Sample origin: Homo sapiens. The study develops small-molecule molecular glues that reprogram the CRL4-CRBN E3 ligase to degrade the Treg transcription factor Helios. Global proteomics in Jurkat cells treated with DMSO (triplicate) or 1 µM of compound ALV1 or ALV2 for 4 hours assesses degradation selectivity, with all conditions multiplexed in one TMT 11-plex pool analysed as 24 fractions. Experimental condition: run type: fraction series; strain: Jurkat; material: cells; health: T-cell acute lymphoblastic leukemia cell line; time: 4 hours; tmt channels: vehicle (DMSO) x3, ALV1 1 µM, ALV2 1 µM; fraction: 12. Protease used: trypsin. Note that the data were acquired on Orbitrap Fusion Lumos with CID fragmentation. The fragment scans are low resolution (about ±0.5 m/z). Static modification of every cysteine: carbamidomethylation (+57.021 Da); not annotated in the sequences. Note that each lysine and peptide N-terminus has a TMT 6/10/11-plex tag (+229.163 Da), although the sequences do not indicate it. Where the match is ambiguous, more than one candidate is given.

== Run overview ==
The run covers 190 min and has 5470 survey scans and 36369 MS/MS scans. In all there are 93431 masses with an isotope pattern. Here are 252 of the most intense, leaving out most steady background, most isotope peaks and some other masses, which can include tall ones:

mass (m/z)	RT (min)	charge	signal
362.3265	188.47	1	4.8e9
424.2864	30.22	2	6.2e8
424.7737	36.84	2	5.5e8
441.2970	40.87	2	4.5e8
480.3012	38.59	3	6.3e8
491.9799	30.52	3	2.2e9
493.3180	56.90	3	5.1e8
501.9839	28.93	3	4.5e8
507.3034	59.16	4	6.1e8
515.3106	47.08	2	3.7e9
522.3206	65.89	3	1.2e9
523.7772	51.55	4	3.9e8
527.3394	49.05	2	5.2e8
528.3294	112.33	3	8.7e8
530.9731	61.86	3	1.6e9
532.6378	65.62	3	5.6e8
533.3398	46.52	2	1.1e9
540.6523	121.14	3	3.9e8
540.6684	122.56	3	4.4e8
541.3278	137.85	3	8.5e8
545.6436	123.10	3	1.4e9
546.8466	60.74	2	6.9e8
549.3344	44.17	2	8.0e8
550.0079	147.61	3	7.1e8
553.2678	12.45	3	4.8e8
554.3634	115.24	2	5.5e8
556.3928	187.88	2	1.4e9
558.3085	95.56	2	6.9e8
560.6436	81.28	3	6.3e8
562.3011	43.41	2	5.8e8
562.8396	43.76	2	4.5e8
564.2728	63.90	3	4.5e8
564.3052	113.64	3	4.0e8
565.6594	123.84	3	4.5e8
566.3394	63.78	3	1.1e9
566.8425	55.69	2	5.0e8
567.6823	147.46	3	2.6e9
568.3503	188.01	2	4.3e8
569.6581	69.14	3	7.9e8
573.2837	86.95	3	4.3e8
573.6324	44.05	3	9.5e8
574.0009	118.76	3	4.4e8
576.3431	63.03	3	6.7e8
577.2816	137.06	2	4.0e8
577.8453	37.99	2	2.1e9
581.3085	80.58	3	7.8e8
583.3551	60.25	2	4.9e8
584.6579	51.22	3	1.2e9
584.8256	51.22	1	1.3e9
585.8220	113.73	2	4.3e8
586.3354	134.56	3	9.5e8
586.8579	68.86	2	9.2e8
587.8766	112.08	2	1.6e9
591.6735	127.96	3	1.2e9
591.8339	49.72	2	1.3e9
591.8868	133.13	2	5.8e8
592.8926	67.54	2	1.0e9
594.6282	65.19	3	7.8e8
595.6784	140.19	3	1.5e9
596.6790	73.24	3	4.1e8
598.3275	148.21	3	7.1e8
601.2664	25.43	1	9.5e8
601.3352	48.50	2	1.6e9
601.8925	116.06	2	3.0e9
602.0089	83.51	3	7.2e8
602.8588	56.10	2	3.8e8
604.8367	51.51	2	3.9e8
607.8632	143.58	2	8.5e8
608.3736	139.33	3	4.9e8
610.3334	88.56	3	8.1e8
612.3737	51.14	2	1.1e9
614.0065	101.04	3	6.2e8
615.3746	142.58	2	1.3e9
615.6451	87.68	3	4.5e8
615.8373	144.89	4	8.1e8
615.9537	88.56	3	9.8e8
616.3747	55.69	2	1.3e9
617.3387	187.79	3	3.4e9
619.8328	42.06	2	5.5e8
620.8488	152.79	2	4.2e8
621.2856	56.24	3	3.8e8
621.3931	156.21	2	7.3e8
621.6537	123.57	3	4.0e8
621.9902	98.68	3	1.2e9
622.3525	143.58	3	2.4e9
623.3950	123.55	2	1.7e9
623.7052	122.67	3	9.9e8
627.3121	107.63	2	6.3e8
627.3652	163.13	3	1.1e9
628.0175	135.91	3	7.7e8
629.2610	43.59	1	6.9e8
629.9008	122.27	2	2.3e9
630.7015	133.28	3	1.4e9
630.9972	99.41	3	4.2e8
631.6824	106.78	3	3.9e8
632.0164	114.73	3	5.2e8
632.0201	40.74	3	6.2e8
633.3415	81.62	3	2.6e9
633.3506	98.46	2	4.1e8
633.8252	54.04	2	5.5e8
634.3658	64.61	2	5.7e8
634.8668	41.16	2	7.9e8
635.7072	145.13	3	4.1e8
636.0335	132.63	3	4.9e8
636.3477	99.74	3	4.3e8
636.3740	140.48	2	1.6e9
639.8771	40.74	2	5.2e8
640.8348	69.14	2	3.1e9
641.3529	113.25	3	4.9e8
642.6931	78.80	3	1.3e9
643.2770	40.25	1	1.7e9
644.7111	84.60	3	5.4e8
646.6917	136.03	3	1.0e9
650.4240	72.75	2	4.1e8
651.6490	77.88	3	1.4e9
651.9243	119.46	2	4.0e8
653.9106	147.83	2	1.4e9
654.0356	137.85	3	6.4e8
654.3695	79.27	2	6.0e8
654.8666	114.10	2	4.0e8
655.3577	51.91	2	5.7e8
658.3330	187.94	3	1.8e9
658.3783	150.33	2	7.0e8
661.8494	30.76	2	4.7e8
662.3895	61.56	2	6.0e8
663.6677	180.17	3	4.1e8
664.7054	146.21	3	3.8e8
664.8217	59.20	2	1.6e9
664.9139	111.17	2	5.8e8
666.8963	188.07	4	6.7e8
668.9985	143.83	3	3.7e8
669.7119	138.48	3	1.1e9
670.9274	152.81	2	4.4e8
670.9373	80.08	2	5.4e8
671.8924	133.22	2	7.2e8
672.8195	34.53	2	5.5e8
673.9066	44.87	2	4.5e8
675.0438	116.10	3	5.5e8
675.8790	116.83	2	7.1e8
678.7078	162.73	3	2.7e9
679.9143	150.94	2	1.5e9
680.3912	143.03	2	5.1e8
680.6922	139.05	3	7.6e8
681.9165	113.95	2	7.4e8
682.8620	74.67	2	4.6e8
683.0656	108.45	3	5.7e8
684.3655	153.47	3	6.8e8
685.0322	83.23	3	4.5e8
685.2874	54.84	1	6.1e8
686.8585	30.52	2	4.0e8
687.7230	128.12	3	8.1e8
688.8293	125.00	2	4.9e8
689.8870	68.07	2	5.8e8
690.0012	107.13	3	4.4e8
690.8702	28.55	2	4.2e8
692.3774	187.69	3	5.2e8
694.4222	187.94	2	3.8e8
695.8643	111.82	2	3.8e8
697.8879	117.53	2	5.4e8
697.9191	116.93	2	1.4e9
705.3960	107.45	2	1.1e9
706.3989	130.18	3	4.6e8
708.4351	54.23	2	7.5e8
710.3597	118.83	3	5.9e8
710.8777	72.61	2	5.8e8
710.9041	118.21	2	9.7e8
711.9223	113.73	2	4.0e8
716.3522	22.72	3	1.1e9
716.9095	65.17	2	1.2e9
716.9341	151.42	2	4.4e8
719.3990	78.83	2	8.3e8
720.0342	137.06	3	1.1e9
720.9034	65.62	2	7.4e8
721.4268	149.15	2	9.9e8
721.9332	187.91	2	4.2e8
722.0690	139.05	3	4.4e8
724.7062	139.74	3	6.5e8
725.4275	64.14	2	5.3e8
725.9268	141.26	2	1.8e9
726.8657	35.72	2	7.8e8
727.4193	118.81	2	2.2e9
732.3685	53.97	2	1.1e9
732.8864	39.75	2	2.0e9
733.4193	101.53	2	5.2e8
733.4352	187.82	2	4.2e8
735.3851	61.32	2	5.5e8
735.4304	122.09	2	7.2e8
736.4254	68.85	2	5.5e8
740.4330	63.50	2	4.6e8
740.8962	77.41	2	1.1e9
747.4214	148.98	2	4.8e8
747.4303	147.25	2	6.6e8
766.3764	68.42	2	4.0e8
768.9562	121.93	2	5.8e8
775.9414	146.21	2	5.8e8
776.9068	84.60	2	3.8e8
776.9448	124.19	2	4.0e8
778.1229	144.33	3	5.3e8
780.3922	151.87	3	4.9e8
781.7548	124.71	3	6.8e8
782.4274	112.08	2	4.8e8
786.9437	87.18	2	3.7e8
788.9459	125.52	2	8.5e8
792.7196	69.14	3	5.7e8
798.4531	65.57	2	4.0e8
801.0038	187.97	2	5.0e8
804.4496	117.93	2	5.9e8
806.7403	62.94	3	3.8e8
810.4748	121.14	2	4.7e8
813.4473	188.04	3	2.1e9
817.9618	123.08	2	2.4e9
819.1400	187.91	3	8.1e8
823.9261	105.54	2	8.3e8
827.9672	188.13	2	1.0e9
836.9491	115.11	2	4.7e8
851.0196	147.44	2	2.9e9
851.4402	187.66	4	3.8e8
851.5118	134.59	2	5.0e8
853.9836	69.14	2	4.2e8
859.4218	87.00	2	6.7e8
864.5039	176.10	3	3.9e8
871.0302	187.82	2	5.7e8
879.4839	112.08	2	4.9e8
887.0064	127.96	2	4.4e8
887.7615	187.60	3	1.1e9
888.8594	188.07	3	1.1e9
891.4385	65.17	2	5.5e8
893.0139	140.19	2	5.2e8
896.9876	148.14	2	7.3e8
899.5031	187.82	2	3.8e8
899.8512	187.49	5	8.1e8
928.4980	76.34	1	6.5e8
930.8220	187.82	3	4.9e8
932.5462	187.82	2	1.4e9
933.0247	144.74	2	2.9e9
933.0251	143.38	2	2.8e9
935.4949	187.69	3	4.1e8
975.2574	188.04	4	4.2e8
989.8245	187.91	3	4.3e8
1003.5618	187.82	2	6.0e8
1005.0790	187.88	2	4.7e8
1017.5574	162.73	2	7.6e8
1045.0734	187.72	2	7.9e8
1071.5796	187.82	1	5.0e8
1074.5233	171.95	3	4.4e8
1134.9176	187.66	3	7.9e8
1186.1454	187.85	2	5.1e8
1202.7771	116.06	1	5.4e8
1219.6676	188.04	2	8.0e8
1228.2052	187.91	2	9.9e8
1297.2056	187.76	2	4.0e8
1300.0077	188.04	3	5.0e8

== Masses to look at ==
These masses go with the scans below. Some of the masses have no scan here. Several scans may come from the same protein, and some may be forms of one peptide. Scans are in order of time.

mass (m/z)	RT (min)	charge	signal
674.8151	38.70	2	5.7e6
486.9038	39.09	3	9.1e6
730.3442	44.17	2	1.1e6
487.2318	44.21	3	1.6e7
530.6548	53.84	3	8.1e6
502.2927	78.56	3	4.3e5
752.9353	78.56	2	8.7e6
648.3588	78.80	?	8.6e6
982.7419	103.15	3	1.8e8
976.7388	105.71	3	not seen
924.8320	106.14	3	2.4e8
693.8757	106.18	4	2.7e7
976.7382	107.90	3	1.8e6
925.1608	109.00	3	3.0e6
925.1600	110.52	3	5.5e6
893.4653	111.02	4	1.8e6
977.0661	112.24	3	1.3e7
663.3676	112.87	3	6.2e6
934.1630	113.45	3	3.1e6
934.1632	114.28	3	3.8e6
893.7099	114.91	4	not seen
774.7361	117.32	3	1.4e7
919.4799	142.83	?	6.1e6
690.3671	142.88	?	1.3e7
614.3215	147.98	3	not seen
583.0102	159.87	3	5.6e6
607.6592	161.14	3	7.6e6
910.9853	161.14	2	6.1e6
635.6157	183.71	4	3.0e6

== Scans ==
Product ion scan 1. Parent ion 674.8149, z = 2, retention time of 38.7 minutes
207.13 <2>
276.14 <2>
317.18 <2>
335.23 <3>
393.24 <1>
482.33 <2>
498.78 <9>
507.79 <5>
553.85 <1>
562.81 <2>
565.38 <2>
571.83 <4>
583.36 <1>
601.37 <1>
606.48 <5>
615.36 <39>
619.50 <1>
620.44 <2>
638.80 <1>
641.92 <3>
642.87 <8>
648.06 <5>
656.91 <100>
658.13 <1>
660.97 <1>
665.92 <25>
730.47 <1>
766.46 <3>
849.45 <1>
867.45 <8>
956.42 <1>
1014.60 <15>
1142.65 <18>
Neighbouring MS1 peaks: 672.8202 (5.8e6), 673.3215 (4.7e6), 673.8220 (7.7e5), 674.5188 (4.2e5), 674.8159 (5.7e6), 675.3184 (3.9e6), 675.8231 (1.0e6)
Ions assigned:
y3 +QST 335.23
y4 +F 482.33
b7 867.45
b8 +F 1014.60
b9 +Q 1142.65
y3-H2O 317.18
b7-H2O 849.45
precursor-H2O++ 665.92
Putative IDs:
1) YGDGGSTFQST - firm

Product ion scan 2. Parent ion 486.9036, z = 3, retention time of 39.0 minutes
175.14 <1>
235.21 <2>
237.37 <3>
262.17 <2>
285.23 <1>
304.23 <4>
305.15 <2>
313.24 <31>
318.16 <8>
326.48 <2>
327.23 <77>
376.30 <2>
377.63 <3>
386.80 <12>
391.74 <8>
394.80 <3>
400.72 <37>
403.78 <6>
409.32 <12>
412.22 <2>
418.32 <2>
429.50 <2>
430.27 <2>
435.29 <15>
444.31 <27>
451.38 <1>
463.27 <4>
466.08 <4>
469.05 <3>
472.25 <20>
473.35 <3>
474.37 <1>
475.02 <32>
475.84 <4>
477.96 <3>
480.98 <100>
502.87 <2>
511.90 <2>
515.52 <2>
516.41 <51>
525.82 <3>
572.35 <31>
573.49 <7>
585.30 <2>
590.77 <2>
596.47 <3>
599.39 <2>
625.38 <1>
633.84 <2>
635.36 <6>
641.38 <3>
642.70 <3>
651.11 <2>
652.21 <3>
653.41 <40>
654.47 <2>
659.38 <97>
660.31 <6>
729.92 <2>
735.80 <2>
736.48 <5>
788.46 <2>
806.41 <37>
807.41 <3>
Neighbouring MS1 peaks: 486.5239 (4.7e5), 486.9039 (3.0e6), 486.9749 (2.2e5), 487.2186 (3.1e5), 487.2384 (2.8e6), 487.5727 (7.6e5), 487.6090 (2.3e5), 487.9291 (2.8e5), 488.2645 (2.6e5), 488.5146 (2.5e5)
Ions assigned:
y3 +FSR 409.32
y4 +Y 572.35
y5 +S 659.38
y6 +F 806.41
y6++ 403.78
y7++ +H 472.25
b3 +NGD 516.41
b4 +H 653.41
b4++ 327.23
b5++ +F 400.72
b6++ +S 444.31
b7++ +Y 525.82
b8++ +F 599.39
y5-H2O 641.38
b4-H2O 635.36
b5-H2O++ 391.74
b6-H2O++ 435.29
precursor-H2O+++ 480.98
y4 M+1 573.49
b4 M+1 654.47
y5 M+1 660.31
y6 M+1 807.41
Putative IDs:
1) NGDHFSYFSR - firm

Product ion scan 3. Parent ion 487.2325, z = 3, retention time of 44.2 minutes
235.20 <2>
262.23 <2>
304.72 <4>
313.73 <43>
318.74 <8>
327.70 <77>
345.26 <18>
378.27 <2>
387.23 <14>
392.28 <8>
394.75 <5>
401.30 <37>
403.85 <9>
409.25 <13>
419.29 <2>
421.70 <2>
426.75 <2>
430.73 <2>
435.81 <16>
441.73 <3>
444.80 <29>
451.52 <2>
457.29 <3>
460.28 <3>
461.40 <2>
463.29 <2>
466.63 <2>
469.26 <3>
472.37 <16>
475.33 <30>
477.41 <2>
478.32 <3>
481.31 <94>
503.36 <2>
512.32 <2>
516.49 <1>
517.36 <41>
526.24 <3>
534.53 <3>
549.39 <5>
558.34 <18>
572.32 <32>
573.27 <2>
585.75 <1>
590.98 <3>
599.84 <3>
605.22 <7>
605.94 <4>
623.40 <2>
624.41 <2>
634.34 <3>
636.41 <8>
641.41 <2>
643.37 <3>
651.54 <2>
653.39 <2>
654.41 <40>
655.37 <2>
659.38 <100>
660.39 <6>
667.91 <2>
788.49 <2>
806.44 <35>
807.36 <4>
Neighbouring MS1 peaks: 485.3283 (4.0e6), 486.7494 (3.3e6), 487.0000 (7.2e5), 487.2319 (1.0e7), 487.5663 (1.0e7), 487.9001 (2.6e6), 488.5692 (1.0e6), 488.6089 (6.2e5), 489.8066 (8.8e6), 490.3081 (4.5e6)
Compared with scan 2, this peptide measures about 0.99 Da heavier. The peaks in common include scan 2's b6++, b8++, y3, y4, y5, y6, y6++ and y7++.
Ions assigned:
y3 +FSR 409.25
y4 +Y 572.32
y5 +S 659.38
y6 +F 806.44
y6++ 403.85
y7++ +H 472.37
y9++ +GD 558.34
b1 +N(deam) 345.26
b3 +GD 517.36
b4 +H 654.41
b4++ 327.70
b5++ +F 401.30
b6++ +S 444.80
b8++ +YF 599.84
b9++ +S 643.37
y5-H2O 641.41
b4-H2O 636.41
b6-H2O++ 435.81
precursor-H2O+++ 481.31
y4 M+1 573.27
b4 M+1 655.37
y5 M+1 660.39
y6 M+1 807.36
Putative IDs:
1) N(deam)GDHFSYFSR - firm

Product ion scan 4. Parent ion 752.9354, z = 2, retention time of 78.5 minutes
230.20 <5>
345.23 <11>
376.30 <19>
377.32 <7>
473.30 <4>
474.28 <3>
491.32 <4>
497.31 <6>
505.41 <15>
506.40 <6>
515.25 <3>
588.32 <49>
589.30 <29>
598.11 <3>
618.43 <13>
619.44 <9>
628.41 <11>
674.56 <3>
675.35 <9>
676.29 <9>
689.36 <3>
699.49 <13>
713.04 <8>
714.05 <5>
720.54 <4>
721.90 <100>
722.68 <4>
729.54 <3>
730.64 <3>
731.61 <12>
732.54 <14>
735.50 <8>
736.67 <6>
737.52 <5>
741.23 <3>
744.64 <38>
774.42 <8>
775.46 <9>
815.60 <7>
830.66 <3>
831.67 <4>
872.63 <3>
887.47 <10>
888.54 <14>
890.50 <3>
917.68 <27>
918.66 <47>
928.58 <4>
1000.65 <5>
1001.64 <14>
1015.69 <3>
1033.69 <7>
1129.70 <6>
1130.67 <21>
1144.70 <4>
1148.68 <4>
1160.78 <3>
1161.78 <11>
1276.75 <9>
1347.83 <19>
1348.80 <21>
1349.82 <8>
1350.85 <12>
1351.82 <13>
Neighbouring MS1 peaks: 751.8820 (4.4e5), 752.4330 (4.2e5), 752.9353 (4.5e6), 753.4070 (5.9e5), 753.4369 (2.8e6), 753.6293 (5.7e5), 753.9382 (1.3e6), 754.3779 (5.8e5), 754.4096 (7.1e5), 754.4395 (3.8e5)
Ions assigned:
y1 +K 376.30
y2 +E 505.41
y3 +L 618.43
y4 +L 731.61
y5 +V 830.66
y6 +S 917.68
y8 +QD 1160.78
b1 +D 345.23
b2 +Q 473.30
b3 +D 588.32
b4 +S 675.35
b5 +V 774.42
b6 +L 887.47
b7 +L 1000.65
b8 +E 1129.70
y7-NH3 1015.69
y1 M+1 377.32
y2 M+1 506.40
Putative IDs:
1) DQDSVLLEK - firm

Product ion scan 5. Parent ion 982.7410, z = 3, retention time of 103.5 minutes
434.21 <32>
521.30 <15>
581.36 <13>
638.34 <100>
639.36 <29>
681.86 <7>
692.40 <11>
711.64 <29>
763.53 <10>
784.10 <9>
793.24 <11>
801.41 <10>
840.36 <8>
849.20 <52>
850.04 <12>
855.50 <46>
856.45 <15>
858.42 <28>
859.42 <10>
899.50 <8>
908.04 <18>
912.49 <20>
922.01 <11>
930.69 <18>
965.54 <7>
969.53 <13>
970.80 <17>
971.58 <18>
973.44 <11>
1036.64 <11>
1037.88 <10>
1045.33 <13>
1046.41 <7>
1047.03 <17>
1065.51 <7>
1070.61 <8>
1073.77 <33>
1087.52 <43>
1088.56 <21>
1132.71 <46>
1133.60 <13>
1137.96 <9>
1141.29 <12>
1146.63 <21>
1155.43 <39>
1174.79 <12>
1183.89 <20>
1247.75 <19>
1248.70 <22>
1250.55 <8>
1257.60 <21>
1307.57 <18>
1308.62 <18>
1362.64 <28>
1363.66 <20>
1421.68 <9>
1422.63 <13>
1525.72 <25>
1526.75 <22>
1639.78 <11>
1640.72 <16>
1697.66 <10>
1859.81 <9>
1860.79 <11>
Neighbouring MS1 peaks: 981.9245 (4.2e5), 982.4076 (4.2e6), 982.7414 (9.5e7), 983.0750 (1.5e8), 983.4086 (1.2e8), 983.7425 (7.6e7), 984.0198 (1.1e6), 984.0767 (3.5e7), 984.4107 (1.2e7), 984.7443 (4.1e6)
Ions assigned:
y4 434.21
y5 +F 581.36
y6 +G 638.34
y7 +Y 801.41
y8 +G 858.42
y9 +D 973.44
y10 +N 1087.52
y11 +Y 1250.55
y12 +G 1307.57
y13 +N 1421.68
y13++ 711.64
y14++ +Y 793.24
y16++ +DD 908.04
b3 +GAY 521.30
b6 +GGG 692.40
b7 +Y 855.50
b8 +G 912.49
b9 +G 969.53
b10 +Y 1132.71
b11 +D 1247.75
b12 +D 1362.64
b12++ 681.86
b13 +Y 1525.72
b13++ 763.53
b14 +N 1639.78
b15++ +G 849.20
b16 +Y 1859.81
b16++ 930.69
b18++ +ND 1045.33
b19++ +G 1073.77
b20++ +Y 1155.43
b21++ +G 1183.89
y10-NH3 1070.61
y14-H2O++ 784.10
y6 M+1 639.36
b7 M+1 856.45
y8 M+1 859.42
y10 M+1 1088.56
b10 M+1 1133.60
y12 M+1 1308.62
b12 M+1 1363.66
b13 M+1 1526.75
b16 M+1 1860.79
Putative IDs:
1) GAYGGGYGGYDDYNGYNDGYGFGSDR - firm

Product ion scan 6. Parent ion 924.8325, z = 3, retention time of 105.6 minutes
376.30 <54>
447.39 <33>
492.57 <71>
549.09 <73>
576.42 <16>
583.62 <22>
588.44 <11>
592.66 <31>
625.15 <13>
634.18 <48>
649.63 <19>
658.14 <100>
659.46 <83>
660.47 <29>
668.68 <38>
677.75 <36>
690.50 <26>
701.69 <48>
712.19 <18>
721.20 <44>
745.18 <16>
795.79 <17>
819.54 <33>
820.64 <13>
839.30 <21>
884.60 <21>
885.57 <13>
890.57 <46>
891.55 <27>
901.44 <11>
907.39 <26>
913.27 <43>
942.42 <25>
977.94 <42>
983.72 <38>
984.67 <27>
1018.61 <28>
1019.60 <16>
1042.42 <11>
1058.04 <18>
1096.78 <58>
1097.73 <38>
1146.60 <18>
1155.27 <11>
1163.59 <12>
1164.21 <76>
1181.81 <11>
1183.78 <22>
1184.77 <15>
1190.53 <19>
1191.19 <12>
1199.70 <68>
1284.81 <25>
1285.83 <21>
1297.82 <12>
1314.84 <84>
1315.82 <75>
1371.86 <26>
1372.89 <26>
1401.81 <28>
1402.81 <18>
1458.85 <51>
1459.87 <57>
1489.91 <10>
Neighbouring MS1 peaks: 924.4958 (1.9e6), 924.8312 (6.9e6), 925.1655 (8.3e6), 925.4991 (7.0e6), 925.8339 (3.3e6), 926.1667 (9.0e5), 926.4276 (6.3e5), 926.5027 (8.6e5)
Ions assigned:
y1 +K 376.30
y2 +A 447.39
y3 +E 576.42
y4 +N 690.50
y5 +E 819.54
y6 +A 890.57
y7 +Q 1018.61
y8 +Q 1146.60
y10 +PA 1314.84
y10++ 658.14
y11 +S 1401.81
y11++ 701.69
y12++ +S 745.18
y13++ +T 795.79
y14++ +S 839.30
y18++ 1058.04
b4 588.44
b5 +A 659.46
b7 +PQ 884.60
b8 +V 983.72
b9 +L 1096.78
b10 +S 1183.78
b11 +T 1284.81
b12 +S 1371.86
b13 +S 1458.85
b17++ 942.42
b18++ +A 977.94
b19++ +E 1042.42
b21++ +NE 1163.59
y10-NH3 1297.82
b11-H2O++ 634.18
b12-H2O++ 677.75
b13-H2O++ 721.20
b5 M+1 660.47
y5 M+1 820.64
b7 M+1 885.57
y6 M+1 891.55
b8 M+1 984.67
y7 M+1 1019.60
b9 M+1 1097.73
b10 M+1 1184.77
b11 M+1 1285.83
y10 M+1 1315.82
b12 M+1 1372.89
y11 M+1 1402.81
b13 M+1 1459.87
Putative IDs:
1) LGSTAPQVLSTSSPAQQAENEAK - firm

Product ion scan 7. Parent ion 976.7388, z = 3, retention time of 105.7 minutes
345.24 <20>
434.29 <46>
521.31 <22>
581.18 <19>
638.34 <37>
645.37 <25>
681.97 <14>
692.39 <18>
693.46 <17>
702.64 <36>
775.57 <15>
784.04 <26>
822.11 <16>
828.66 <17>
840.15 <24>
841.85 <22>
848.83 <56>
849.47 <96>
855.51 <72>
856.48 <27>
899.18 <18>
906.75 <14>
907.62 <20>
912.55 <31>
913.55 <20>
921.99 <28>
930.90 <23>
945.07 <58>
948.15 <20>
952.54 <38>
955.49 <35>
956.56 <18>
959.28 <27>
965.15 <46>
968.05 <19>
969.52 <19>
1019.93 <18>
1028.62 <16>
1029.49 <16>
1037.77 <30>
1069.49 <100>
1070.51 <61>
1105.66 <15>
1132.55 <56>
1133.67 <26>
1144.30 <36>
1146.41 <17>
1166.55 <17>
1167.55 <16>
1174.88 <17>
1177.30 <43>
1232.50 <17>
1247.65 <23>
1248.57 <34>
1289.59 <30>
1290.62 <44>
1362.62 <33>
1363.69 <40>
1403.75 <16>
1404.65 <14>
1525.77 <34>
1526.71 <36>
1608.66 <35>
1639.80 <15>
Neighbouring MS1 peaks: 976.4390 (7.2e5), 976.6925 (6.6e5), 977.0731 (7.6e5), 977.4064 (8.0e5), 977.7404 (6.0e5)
Compared with scan 5, the neutral mass is about 18.01 Da lighter. The peaks in common include scan 5's b11, b12, b12++, b13, b14, b15++, y4 and y6. Moved by the same mass, divided by the ion's charge: that scan's b20++ to 1146.41, b21++ to 1174.88, y9 to 955.49, y10 to 1069.49, y11 to 1232.50.
Ions assigned:
y4 434.29
y6 +GF 638.34
y9 +D(-h2o)GY 955.49
y10 +N 1069.49
y11 +Y 1232.50
y12 +G 1289.59
y12++ 645.37
y13 +N 1403.75
y13++ 702.64
y14++ +Y 784.04
y16++ +DD 899.18
y19++ +GGY 1037.77
b3 +GAY 521.31
b6 +GGG 692.39
b7 +Y 855.51
b8 +G 912.55
b9 +G 969.52
b10 +Y 1132.55
b11 +D 1247.65
b12 +D 1362.62
b12++ 681.97
b13 +Y 1525.77
b14 +N 1639.80
b15++ +G 848.83
b20++ 1146.41
b21++ +G 1174.88
y19-H2O++ 1028.62
b15-H2O++ 840.15
b7 M+1 856.48
b8 M+1 913.55
y9 M+1 956.56
y10 M+1 1070.51
b10 M+1 1133.67
y13 M+1 1404.65
b13 M+1 1526.71
Putative IDs:
1) GAYGGGYGGYDDYNGYND(-h2o)GYGFGSDR - fair

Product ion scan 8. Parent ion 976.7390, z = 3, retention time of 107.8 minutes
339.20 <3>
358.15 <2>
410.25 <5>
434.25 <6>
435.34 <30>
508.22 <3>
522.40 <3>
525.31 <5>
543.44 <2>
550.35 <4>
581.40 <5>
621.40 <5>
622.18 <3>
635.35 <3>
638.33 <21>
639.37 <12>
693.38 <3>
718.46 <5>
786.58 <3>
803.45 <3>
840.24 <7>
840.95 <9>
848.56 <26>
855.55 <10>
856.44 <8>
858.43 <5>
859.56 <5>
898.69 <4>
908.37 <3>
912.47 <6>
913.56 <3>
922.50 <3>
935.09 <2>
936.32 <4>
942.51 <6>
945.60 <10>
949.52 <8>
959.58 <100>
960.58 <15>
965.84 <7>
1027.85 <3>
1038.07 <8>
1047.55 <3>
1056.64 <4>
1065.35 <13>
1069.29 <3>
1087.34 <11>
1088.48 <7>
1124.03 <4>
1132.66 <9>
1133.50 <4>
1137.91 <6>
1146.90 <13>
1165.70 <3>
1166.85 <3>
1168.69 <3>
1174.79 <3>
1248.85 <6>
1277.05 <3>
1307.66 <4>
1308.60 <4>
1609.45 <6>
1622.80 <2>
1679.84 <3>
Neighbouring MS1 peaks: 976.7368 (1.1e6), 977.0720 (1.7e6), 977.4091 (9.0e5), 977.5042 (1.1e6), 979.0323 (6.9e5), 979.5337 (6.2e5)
Ions assigned:
y4 434.25
y5 +F 581.40
y6 +G 638.33
y8 +GY 858.43
y10 +ND 1087.34
y12 +GY 1307.66
b2 +GA 358.15
b5 +YGG 635.35
b7 +GY 855.55
b8 +G 912.47
b10 +GY 1132.66
b21++ 1174.79
y6-NH3 621.40
b8 M+1 913.56
y10 M+1 1088.48
b10 M+1 1133.50
y12 M+1 1308.60
Putative IDs:
1) GAYGGGYGGYD(-h2o)DYNGYNDGYGFGSDR - speculative
2) GAYGGGYGGYDD(-h2o)YNGYNDGYGFGSDR - speculative
The doubt is over which residue is modified.

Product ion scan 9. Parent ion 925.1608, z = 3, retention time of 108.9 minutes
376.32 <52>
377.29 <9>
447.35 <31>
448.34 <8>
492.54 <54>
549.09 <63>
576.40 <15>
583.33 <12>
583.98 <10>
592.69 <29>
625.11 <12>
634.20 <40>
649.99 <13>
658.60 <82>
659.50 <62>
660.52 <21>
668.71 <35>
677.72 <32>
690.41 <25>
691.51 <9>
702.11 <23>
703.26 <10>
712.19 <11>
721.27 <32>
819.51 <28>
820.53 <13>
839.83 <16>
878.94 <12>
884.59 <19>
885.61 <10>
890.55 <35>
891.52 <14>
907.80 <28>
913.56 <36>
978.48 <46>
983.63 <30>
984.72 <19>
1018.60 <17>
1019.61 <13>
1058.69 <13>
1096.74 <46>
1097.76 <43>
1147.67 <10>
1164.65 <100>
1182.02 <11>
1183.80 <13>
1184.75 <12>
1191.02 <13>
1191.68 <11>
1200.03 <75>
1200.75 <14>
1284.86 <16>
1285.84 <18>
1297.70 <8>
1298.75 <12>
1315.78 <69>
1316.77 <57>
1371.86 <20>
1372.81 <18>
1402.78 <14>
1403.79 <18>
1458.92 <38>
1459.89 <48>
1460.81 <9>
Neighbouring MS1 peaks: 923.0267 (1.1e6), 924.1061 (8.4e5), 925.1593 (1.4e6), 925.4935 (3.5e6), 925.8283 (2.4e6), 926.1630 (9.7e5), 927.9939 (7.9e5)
Relative to scan 6, this peptide measures about 0.98 Da heavier. Shared peaks include that scan's y2, y3, y4, y5, y6, y7, y10++ and y11++.
Ions assigned:
y1 +K 376.32
y2 +A 447.35
y3 +E 576.40
y4 +N 690.41
y5 +E 819.51
y6 +A 890.55
y7 +Q 1018.60
y8 +Q(deam) 1147.67
y10 +PA 1315.78
y10++ 658.60
y11 +S 1402.78
y11++ 702.11
y14++ +STS 839.83
b7 884.59
b8 +V 983.63
b8++ 492.54
b9 +L 1096.74
b9++ 549.09
b10 +S 1183.80
b11 +T 1284.86
b12 +S 1371.86
b13 +S 1458.92
b18++ 978.48
b22++ 1200.03
y9-H2O 1200.75
y10-H2O 1297.70
y10-NH3 1298.75
b11-H2O++ 634.20
b12-H2O++ 677.72
y1 M+1 377.29
y2 M+1 448.34
y4 M+1 691.51
y5 M+1 820.53
b7 M+1 885.61
y6 M+1 891.52
b8 M+1 984.72
y7 M+1 1019.61
b10 M+1 1184.75
y10 M+1 1316.77
b12 M+1 1372.81
Putative IDs:
1) LGSTAPQVLSTSSPAQ(deam)QAENEAK - tentative
2) LGSTAPQVLSTSSPAQQ(deam)AENEAK - speculative
3) LGSTAPQVLSTSSPAQQAEN(deam)EAK - speculative
The doubt is over which residue is modified.

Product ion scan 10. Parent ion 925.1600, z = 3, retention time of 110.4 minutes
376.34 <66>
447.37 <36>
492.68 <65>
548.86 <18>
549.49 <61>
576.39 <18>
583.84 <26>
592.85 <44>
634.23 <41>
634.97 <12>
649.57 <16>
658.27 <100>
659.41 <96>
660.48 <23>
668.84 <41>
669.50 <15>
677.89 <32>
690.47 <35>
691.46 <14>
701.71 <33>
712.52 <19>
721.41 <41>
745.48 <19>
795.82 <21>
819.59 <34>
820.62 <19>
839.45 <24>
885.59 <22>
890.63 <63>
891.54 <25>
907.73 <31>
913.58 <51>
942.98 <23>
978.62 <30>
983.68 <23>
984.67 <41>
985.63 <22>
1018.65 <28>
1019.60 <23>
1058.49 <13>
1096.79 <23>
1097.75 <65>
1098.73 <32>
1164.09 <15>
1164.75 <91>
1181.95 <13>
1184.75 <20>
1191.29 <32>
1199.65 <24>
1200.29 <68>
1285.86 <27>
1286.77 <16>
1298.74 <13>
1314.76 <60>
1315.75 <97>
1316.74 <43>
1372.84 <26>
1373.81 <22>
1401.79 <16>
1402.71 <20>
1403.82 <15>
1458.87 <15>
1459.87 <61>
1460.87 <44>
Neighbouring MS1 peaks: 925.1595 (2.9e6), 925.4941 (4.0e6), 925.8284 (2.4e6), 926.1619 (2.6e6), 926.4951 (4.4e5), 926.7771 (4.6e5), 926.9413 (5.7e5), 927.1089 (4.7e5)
Ions assigned:
y1 +K 376.34
y2 +A 447.37
y3 +E 576.39
y4 +N 690.47
y5 +E 819.59
y6 +A 890.63
y7 +Q 1018.65
y10 +PAQ 1314.76
y11 +S 1401.79
y11++ 701.71
y13++ +TS 795.82
y18++ 1058.49
b7 885.59
b8 +V 984.67
b9 +L 1097.75
b10 +S 1184.75
b11 +T 1285.86
b12 +S 1372.84
b13 +S 1459.87
b17++ 942.98
b21++ 1164.09
b22++ or y9-H2O 1199.65
y4 M+1 691.46
y5 M+1 820.62
y6 M+1 891.54
b8 M+1 985.63
y7 M+1 1019.60
b9 M+1 1098.73
b11 M+1 1286.77
b12 M+1 1373.81
b13 M+1 1460.87
Putative IDs:
1) LGSTAPQ(deam)VLSTSSPAQQAENEAK - tentative
2) LGSTAPQVLSTSSPAQQ(deam)AENEAK - speculative
3) LGSTAPQVLSTSSPAQQAEN(deam)EAK - speculative
4) LGSTAPQVLSTSSPAQ(deam)QAENEAK - speculative
The doubt is over which residue is modified.

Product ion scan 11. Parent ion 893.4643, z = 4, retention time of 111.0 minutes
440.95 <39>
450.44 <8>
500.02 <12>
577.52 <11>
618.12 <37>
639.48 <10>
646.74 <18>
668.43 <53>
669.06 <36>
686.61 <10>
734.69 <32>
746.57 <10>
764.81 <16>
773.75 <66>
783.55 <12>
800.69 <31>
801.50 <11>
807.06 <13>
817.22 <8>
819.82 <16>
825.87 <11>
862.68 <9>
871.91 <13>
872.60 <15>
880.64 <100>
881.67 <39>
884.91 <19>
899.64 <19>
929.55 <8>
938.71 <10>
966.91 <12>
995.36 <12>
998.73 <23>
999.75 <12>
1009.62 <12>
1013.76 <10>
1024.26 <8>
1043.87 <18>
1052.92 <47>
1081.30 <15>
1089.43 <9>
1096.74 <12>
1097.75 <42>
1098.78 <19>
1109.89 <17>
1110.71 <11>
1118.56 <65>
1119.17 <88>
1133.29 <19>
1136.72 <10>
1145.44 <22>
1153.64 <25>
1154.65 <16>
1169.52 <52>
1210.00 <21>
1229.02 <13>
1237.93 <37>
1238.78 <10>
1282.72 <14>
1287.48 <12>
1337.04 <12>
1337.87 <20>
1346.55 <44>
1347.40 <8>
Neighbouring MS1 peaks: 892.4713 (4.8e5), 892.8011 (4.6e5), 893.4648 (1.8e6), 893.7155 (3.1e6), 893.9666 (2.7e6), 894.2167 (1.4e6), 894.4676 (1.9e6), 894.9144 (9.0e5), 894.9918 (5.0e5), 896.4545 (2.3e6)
Ions assigned:
y5 639.48
y7 +GS 783.55
y8 +P 880.64
y8++ 440.95
y9 +E 1009.62
y10 +S 1096.74
y11 +G 1153.64
y11++ 577.52
y12 +E 1282.72
y14++ +GQ 734.69
y20++ 1013.76
y22++ +PI 1118.56
y23++ +T 1169.52
y24++ +H 1237.93
y25++ +V 1287.48
y26++ +V 1337.04
b4 686.61
b6 +GG 800.69
b7 +V 899.64
b7++ 450.44
b8 +V 998.73
b9 +V 1097.75
b10++ +H 618.12
b13++ +TPI 773.75
b14++ +S 817.22
b17++ +QNG 966.91
b18++ +G 995.36
b19++ +D 1052.92
b21++ +GQ 1145.44
b22++ +E 1210.00
b25++ +GSE 1346.55
b29+++ 1024.26
b19-H2O++ 1043.87
b11++ or b4-H2O 668.43
b20++ or y32+++ 1081.30
b6 M+1 801.50
y8 M+1 881.67
b8 M+1 999.75
b9 M+1 1098.78
y11 M+1 1154.65
Putative IDs:
1) TEIIGGVVVHTPISQNGGDGQEGSEPGSHTILR - firm

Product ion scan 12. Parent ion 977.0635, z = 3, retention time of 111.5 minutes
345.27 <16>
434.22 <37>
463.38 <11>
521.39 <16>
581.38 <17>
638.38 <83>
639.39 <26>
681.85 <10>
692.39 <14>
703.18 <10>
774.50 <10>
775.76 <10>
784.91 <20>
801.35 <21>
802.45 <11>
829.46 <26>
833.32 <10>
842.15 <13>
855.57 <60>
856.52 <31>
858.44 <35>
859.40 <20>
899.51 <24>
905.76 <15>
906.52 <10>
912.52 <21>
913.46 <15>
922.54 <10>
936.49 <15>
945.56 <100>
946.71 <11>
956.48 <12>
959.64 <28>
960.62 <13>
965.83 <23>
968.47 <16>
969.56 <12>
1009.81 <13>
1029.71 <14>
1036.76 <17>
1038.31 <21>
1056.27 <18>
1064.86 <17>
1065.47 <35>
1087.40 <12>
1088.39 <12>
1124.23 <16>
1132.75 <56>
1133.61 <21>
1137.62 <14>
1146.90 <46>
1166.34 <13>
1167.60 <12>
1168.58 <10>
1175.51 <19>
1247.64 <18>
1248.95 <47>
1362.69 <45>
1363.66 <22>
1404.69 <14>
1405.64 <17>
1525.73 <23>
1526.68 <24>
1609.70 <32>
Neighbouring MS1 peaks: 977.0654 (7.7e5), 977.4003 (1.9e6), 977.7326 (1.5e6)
Against scan 5, this peptide measures about 17.03 Da lighter. The peaks in common include scan 5's b12, b13, y4, y5, y6, y7, y8 and y10. Shifted by that mass, divided by the ion's charge: scan 5's b18++ to 1036.76, b19++ to 1064.86, b20++ to 1146.90, y13 to 1404.69, y13++ to 703.18.
Ions assigned:
y4 434.22
y5 +F 581.38
y6 +G 638.38
y7 +Y 801.35
y8 +G 858.44
y10 +ND 1087.40
y13 +N(-nh3)GY 1404.69
y13++ 703.18
y15++ +DY 842.15
y16++ +D 899.51
y18++ +GY 1009.81
y19++ +G 1038.31
b3 +GAY 521.39
b6 +GGG 692.39
b7 +Y 855.57
b8 +G 912.52
b10 +GY 1132.75
b11 +D 1247.64
b12 +D 1362.69
b13 +Y 1525.73
b18++ 1036.76
b19++ +G 1064.86
b20++ +Y 1146.90
b22++ +GF 1248.95
y9-NH3 956.48
y22-H2O++ 1167.60
b20-H2O++ 1137.62
y6 M+1 639.39
y7 M+1 802.45
b7 M+1 856.52
y8 M+1 859.40
b8 M+1 913.46
b10 M+1 1133.61
b12 M+1 1363.66
b13 M+1 1526.68
Putative IDs:
1) GAYGGGYGGYDDYN(-nh3)GYNDGYGFGSDR - fair
2) GAYGGGYGGYDDYNGYN(-nh3)DGYGFGSDR - speculative
The doubt is over which residue is modified.

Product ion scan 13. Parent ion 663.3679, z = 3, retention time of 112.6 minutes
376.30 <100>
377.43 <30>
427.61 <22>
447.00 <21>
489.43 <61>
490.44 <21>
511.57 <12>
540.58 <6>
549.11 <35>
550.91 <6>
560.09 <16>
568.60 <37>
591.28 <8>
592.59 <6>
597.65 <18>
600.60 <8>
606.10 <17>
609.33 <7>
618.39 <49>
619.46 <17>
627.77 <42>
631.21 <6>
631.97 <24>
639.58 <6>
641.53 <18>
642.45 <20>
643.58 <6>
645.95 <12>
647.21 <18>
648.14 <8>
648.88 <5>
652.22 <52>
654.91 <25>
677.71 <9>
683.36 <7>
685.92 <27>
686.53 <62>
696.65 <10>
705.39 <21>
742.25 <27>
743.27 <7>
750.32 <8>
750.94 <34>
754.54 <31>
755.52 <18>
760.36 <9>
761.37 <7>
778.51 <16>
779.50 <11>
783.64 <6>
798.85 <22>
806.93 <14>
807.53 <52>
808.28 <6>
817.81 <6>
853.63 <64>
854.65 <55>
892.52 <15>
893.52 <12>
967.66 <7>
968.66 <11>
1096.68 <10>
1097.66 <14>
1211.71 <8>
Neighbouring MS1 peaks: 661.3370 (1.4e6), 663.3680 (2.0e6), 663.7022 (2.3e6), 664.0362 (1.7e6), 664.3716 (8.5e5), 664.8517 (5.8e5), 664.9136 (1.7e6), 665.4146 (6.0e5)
Ions assigned:
y1 +K 376.30
y2 +L 489.43
y3 +E 618.39
y4 +C 778.51
y5 +N 892.52
y5++ 447.00
y6++ +E 511.57
y7++ +N 568.60
b4 641.53
b5 +L 754.54
b6 +V 853.63
b6++ 427.61
b7 +N 967.66
b8 +E 1096.68
b8++ 549.11
b9++ +N 606.10
b10++ +C 685.92
b12++ +EL 806.93
y1 M+1 377.43
y2 M+1 490.44
y3 M+1 619.46
b5 M+1 755.52
Putative IDs:
1) PSNLLVNENCELK - firm

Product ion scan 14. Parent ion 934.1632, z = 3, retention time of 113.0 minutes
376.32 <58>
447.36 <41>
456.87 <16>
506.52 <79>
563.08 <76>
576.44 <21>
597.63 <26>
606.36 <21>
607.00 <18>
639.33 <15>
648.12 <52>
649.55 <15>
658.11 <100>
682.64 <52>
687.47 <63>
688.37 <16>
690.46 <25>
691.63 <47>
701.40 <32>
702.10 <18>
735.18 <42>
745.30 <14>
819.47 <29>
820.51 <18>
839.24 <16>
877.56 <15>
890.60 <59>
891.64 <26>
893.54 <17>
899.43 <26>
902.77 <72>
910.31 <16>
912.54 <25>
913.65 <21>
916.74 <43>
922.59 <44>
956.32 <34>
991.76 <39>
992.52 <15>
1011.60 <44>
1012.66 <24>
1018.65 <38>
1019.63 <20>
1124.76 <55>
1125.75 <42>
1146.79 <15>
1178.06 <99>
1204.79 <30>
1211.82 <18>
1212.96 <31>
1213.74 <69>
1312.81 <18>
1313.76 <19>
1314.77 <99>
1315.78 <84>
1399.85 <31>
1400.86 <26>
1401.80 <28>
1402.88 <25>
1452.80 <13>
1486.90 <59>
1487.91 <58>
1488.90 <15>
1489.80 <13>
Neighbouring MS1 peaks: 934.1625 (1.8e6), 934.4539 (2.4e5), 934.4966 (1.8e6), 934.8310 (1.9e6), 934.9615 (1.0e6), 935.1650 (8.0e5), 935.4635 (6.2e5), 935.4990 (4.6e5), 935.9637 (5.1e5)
Ions assigned:
y1 +K 376.32
y2 +A 447.36
y3 +E 576.44
y4 +N 690.46
y5 +E 819.47
y6 +A 890.60
y7 +Q 1018.65
y8 +Q 1146.79
y10 +PA 1314.77
y10++ 658.11
y11 +S 1401.80
y11++ 701.40
y12++ +S 745.30
y14++ +ST 839.24
b5 687.47
b7 +PQ 912.54
b7++ 456.87
b8 +V 1011.60
b9 +L 1124.76
b10 +S 1211.82
b11 +T 1312.81
b12 +S 1399.85
b13 +S 1486.90
b17++ 956.32
b18++ +A 991.76
b21++ +ENE 1178.06
b11-H2O++ 648.12
b12-H2O++ 691.63
b13-H2O++ 735.18
b5 M+1 688.37
y5 M+1 820.51
y6 M+1 891.64
b8 M+1 1012.66
y7 M+1 1019.63
b9 M+1 1125.75
y10 M+1 1315.78
b12 M+1 1400.86
y11 M+1 1402.88
b13 M+1 1487.91
Putative IDs:
1) LGS(fo)TAPQVLSTSSPAQQAENEAK - tentative
2) LGST(fo)APQVLSTSSPAQQAENEAK - tentative
The doubt is over which residue is modified.

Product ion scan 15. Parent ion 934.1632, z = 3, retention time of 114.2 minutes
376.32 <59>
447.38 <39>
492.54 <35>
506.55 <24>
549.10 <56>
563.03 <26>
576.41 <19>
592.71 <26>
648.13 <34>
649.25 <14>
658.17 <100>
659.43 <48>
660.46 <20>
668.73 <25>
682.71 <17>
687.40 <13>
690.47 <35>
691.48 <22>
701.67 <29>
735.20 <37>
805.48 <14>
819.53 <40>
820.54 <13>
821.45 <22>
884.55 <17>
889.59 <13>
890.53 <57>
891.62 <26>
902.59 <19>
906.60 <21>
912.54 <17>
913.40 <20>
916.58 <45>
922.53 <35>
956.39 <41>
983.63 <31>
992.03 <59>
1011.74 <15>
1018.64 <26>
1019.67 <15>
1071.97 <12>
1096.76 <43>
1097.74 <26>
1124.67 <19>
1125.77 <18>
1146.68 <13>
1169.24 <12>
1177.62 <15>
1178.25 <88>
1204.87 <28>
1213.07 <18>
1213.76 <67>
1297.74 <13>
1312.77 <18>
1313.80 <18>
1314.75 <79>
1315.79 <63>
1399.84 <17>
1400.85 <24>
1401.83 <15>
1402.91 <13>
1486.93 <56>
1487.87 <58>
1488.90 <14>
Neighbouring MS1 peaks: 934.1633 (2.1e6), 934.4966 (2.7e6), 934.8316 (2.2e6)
Ions assigned:
y1 +K 376.32
y2 +A 447.38
y3 +E 576.41
y4 +N 690.47
y5 +E 819.53
y6 +A 890.53
y7 +Q 1018.64
y8 +Q 1146.68
y10 +PA 1314.75
y10++ 658.17
y11++ +S 701.67
y18++ 1071.97
b5 659.43
b7 +PQ 884.55
b8 +V 983.63
b9 +L 1096.76
b11 +ST(fo) 1312.77
b12 +S 1399.84
b13 +S 1486.93
b17++ 956.39
b21++ 1177.62
b22++ +A 1213.07
y10-NH3 1297.74
b11-H2O++ 648.13
b13-H2O++ 735.20
b5 M+1 660.46
y5 M+1 820.54
y6 M+1 891.62
y7 M+1 1019.67
b9 M+1 1097.74
b11 M+1 1313.80
y10 M+1 1315.79
b13 M+1 1487.87
Putative IDs:
1) LGSTAPQVLST(fo)SSPAQQAENEAK - speculative
2) LGSTAPQVLS(fo)TSSPAQQAENEAK - speculative
3) LGSTAPQVLSTS(fo)SPAQQAENEAK - speculative
4) LGS(fo)TAPQVLSTSSPAQQAENEAK - speculative
The doubt is over which residue is modified.

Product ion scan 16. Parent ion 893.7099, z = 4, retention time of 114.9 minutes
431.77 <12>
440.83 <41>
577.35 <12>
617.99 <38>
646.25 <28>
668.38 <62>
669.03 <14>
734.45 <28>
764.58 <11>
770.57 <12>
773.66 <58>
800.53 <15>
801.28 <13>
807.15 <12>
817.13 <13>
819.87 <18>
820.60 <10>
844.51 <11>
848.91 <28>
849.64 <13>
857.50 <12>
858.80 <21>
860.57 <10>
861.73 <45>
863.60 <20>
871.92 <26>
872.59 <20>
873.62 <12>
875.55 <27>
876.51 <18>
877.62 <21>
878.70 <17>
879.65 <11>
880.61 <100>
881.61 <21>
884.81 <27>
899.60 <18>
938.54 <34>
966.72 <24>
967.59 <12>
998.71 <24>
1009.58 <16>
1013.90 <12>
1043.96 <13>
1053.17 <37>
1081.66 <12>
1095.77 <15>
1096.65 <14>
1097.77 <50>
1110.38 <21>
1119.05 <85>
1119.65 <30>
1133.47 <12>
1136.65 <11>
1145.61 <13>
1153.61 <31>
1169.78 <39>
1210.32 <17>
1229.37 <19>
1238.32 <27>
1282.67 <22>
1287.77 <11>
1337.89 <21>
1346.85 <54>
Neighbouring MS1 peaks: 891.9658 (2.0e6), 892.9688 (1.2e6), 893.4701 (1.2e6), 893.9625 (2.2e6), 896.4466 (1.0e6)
Compared with scan 11, this peptide measures about 0.98 Da heavier. Recurring here: scan 11's y11, y11++, y12, y14++, y22++, y23++, y24++ and y25++.
Ions assigned:
y8 880.61
y8++ 440.83
y9 +E 1009.58
y10 +S 1096.65
y11 +G 1153.61
y11++ 577.35
y12 +E 1282.67
y14++ +GQ 734.45
y16++ +GD 820.60
y17++ +G 848.91
y22++ 1119.05
y23++ +T 1169.78
y24++ +H 1238.32
y25++ +V 1287.77
b6 800.53
b7 +V 899.60
b8 +V 998.71
b9 +V 1097.77
b10++ +H 617.99
b11++ +T 668.38
b13++ +PI 773.66
b14++ +S 817.13
b16++ +QN(deam) 938.54
b19++ +GGD 1053.17
b21++ +GQ 1145.61
b22++ +E 1210.32
b25++ +GSE 1346.85
y8-NH3 863.60
y11-NH3 or b21-H2O++ 1136.65
Putative IDs:
1) TEIIGGVVVHTPISQN(deam)GGDGQEGSEPGSHTILR - fair
2) TEIIGGVVVHTPISQ(deam)NGGDGQEGSEPGSHTILR - speculative
The doubt is over which residue is modified.

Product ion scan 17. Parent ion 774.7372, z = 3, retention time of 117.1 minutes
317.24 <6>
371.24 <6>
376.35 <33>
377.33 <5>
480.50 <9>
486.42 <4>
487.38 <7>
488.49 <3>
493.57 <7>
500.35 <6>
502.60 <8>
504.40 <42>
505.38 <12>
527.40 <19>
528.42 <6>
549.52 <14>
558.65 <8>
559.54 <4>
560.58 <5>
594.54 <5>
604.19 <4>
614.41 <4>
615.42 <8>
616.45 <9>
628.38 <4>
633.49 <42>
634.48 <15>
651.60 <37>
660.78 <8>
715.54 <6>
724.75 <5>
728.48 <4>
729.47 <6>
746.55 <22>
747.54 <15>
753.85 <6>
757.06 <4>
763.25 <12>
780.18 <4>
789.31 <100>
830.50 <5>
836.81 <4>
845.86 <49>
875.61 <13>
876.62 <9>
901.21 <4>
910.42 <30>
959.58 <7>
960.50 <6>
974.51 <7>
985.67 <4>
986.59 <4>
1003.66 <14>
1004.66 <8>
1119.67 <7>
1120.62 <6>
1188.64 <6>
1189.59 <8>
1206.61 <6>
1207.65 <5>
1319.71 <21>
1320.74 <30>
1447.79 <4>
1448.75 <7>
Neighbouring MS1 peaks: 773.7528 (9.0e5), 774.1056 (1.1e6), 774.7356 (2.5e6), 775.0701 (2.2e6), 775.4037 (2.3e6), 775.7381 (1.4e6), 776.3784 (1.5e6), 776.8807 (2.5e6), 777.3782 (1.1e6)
Ions assigned:
y1 +K 376.35
y2 +Q 504.40
y3 +E 633.49
y4 +L 746.55
y5 +E 875.61
y6 +Q 1003.66
y6++ 502.60
b1 +S 317.24
b3 +PI 527.40
b4 +S 614.41
b5 +T 715.54
b6 +D 830.50
b7 +E 959.58
b7++ 480.50
b8 +C 1119.67
b8++ 560.58
b9 +S 1206.61
b10 +I 1319.71
b11 +Q 1447.79
b12++ +E 789.31
b13++ +L 845.86
b14++ +E 910.42
y2-H2O 486.42
y2-NH3 487.38
y3-H2O 615.42
y3-NH3 616.45
y4-H2O 728.48
y4-NH3 729.47
y6-H2O 985.67
y6-NH3 986.59
b9-H2O 1188.64
b10-H2O++ 651.60
y1 M+1 377.33
y2 M+1 505.38
b3 M+1 528.42
y3 M+1 634.48
y5 M+1 876.62
y6 M+1 1004.66
b9 M+1 1207.65
Putative IDs:
1) SPISTDECSIQELEQK - firm

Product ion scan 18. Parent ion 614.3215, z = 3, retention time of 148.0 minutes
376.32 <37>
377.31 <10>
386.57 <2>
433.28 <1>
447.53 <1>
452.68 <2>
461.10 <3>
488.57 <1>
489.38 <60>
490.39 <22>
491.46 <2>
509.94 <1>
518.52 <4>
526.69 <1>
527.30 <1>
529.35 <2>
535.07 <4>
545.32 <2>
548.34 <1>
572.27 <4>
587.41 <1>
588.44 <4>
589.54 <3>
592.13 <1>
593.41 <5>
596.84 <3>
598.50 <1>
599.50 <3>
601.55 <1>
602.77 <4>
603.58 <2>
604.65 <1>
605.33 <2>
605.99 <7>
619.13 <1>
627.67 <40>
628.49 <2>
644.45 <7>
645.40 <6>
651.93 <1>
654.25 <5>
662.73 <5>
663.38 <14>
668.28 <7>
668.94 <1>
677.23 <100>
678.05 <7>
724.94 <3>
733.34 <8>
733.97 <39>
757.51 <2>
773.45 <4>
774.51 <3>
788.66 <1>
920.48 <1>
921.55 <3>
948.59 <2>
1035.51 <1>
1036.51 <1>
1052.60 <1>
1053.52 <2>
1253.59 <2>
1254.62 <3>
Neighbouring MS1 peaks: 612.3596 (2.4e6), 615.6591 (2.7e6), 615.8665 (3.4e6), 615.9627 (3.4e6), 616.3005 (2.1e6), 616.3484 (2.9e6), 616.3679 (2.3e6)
Ions assigned:
y1 +K 376.32
y2 +L 489.38
y3 +V 588.44
y5 +DW(diox) 921.55
y6++ +M(ox) 535.07
y7++ +E 599.50
b4 644.45
b5 +E 773.45
b6 +M(ox) 920.48
b7 +D 1035.51
b7++ 518.52
b8 +W(diox) 1253.59
b8++ 627.67
b9++ +V 677.23
b10++ +L 733.34
y1 M+1 377.31
y2 M+1 490.39
Putative IDs:
1) SNNVEM(ox)DW(diox)VLK - good

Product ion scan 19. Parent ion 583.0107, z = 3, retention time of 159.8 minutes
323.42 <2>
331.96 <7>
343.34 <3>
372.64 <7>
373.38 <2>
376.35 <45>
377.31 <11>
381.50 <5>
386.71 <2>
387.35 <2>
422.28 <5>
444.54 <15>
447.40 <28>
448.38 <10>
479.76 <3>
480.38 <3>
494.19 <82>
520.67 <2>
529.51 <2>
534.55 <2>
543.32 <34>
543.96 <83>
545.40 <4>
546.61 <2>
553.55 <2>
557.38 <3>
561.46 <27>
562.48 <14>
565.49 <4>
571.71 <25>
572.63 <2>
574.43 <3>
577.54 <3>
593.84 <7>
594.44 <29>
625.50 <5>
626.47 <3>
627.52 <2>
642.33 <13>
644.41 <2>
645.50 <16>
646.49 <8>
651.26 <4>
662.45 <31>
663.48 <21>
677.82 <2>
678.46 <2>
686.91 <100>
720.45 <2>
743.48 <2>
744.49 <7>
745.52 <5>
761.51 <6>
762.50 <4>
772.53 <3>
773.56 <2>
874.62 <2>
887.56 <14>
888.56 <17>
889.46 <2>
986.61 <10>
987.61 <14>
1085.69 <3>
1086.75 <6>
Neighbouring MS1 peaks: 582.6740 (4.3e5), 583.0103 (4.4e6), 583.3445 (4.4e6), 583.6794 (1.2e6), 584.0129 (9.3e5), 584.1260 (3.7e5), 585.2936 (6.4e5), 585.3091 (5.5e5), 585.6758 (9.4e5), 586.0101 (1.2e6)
Ions assigned:
y1 +K 376.35
y2 +A 447.40
y3 +N 561.46
y4 +T 662.45
y4++ 331.96
y5 +V 761.51
y5++ 381.50
b1 +I 343.34
b4 +PNA 625.50
b5 +F 772.53
b6 +D 887.56
b6++ 444.54
b7 +V 986.61
b7++ 494.19
b8 +V 1085.69
b9++ +T 593.84
y4-H2O 644.41
b8++ or y3-H2O 543.32
y10-H2O++ or y4-NH3 645.50
y1 M+1 377.31
y2 M+1 448.38
Putative IDs:
1) IPNAFDVVTNAK - firm

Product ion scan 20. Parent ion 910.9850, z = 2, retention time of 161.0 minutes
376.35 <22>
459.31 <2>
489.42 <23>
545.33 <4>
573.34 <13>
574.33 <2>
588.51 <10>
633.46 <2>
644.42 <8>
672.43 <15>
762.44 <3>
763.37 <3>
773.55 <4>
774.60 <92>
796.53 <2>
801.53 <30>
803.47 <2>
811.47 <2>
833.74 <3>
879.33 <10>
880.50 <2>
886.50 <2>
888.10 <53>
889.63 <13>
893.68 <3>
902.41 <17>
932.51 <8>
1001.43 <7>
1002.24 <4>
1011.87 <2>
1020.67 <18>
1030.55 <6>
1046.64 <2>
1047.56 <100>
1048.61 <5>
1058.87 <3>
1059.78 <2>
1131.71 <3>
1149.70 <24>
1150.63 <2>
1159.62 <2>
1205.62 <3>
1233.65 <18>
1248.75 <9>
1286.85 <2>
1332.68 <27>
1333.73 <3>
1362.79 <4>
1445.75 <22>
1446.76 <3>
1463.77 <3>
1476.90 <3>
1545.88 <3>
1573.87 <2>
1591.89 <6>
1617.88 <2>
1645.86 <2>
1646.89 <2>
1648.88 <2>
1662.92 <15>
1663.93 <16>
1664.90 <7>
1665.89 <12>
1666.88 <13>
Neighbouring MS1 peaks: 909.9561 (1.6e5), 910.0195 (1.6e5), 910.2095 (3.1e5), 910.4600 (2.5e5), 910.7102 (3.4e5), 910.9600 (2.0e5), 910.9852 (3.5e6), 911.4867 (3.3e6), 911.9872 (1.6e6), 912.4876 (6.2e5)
Compared with scan 18, this peptide measures about 19.99 Da lighter. Shared peaks include scan 18's y1, y2 and y3. Shifted by that mass: scan 18's b8 to 1233.65.
Ions assigned:
y1 +K 376.35
y2 +L 489.42
y3 +V 588.51
y4 +W 774.60
y5 +D 889.63
y6 +M 1020.67
y7 +E 1149.70
y8 +V 1248.75
y9 +N 1362.79
y10 +N 1476.90
b2 +S(fo)N 459.31
b3 +N 573.34
b4 +V 672.43
b5 +E 801.53
b6 +M 932.51
b7 +D 1047.56
b8 +W 1233.65
b9 +V 1332.68
b10 +L 1445.75
y7-H2O 1131.71
b7-NH3 1030.55
a3 545.33
a4 644.42
a5 773.55
a8 1205.62
b3 M+1 574.33
b7 M+1 1048.61
y7 M+1 1150.63
b9 M+1 1333.73
b10 M+1 1446.76
Putative IDs:
1) S(fo)NNVEMDWVLK - good

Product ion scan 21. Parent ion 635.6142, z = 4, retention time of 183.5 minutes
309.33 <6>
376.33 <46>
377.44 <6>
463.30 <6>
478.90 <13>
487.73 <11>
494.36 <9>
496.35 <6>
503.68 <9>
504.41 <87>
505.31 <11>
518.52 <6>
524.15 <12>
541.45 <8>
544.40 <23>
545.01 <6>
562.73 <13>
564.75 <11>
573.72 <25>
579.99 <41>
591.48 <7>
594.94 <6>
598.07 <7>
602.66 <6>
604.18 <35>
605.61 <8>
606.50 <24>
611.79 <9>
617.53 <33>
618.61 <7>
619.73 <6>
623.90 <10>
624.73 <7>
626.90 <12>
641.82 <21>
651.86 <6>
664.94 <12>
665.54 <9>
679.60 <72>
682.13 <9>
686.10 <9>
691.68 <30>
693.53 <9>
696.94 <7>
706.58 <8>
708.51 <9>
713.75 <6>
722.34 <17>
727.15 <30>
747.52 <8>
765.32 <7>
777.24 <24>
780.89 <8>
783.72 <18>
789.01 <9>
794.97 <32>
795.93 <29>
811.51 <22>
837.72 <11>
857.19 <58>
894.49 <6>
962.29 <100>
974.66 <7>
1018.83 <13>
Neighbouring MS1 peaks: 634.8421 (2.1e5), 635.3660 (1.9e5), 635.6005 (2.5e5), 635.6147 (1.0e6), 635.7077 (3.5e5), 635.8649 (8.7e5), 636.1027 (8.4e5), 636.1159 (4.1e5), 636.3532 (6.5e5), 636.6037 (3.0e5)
Ions assigned:
y1 +K 376.33
y2 +Q 504.41
y3 +L 617.53
y3++ 309.33
y6++ +CPL 494.36
y8++ +SH 606.50
y9++ +A 641.82
y10++ +V 691.68
y11++ +A 727.15
y12++ +I 783.72
b7 974.66
b9++ +IA 579.99
b11++ +VA 664.94
b12++ +S 708.51
b13++ +H 777.24
b14++ +C 857.19
b16++ +PL 962.29
b17++ +L 1018.83
b3-NH3 541.45
y1 M+1 377.44
y2 M+1 505.31
y3 M+1 618.61
Putative IDs:
1) QLSDTSIIAVASHCPLLQK - firm

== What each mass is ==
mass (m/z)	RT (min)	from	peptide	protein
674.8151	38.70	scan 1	YGDGGSTFQST	HNRNPH1
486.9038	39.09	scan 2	NGDHFSYFSR	LIG3
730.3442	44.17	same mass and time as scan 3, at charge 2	N(deam)GDHFSYFSR	LIG3
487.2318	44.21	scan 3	N(deam)GDHFSYFSR	LIG3
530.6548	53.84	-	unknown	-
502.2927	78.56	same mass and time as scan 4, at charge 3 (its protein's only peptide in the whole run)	DQDSVLLEK	ELK4 (rests on one peptide)
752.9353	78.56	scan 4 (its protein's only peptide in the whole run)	DQDSVLLEK	ELK4 (rests on one peptide)
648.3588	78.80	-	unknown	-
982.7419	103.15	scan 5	GAYGGGYGGYDDYNGYNDGYGFGSDR	HNRNPH1
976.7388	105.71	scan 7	GAYGGGYGGYDDYNGYND(-h2o)GYGFGSDR (uncertain)	HNRNPH1, if the peptide is right
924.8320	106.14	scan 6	LGSTAPQVLSTSSPAQQAENEAK	NSFL1C
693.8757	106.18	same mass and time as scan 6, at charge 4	LGSTAPQVLSTSSPAQQAENEAK	NSFL1C
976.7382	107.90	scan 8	GAYGGGYGGYD(-h2o)DYNGYNDGYGFGSDR (only a guess)	HNRNPH1, if the peptide is right
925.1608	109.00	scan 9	LGSTAPQVLSTSSPAQ(deam)QAENEAK (site uncertain)	NSFL1C
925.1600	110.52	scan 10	LGSTAPQ(deam)VLSTSSPAQQAENEAK (site uncertain)	NSFL1C
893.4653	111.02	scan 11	TEIIGGVVVHTPISQNGGDGQEGSEPGSHTILR	PLEKHA2
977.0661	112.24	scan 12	GAYGGGYGGYDDYN(-nh3)GYNDGYGFGSDR (uncertain)	HNRNPH1, if the peptide is right
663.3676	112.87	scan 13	PSNLLVNENCELK	MAPK7
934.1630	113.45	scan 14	LGS(fo)TAPQVLSTSSPAQQAENEAK (site uncertain)	NSFL1C
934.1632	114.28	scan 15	LGSTAPQVLST(fo)SSPAQQAENEAK (only a guess)	NSFL1C, if the peptide is right
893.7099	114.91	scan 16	TEIIGGVVVHTPISQN(deam)GGDGQEGSEPGSHTILR (site uncertain)	PLEKHA2
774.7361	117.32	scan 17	SPISTDECSIQELEQK	LZTS1
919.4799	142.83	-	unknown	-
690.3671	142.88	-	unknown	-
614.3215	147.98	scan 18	SNNVEM(ox)DW(diox)VLK	HNRNPH1
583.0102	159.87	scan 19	IPNAFDVVTNAK	MAPK7
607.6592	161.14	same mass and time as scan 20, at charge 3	S(fo)NNVEMDWVLK	HNRNPH1
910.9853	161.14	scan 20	S(fo)NNVEMDWVLK	HNRNPH1
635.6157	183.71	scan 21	QLSDTSIIAVASHCPLLQK	FBXL17

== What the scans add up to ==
- Scans 1, 5, 18 and 20: 3 peptides of Heterogeneous nuclear ribonucleoprotein H (HNRNPH1, P31943). These scans cover residues 88-98, 234-259 and 276-286 of its 449 residues. Scans 7, 8 and 12 may belong here too.
- Scans 13 and 19: 2 peptides of Mitogen-activated protein kinase 7 (MAPK7, Q13164). These scans cover residues 86-97 and 185-197 of its 816 residues.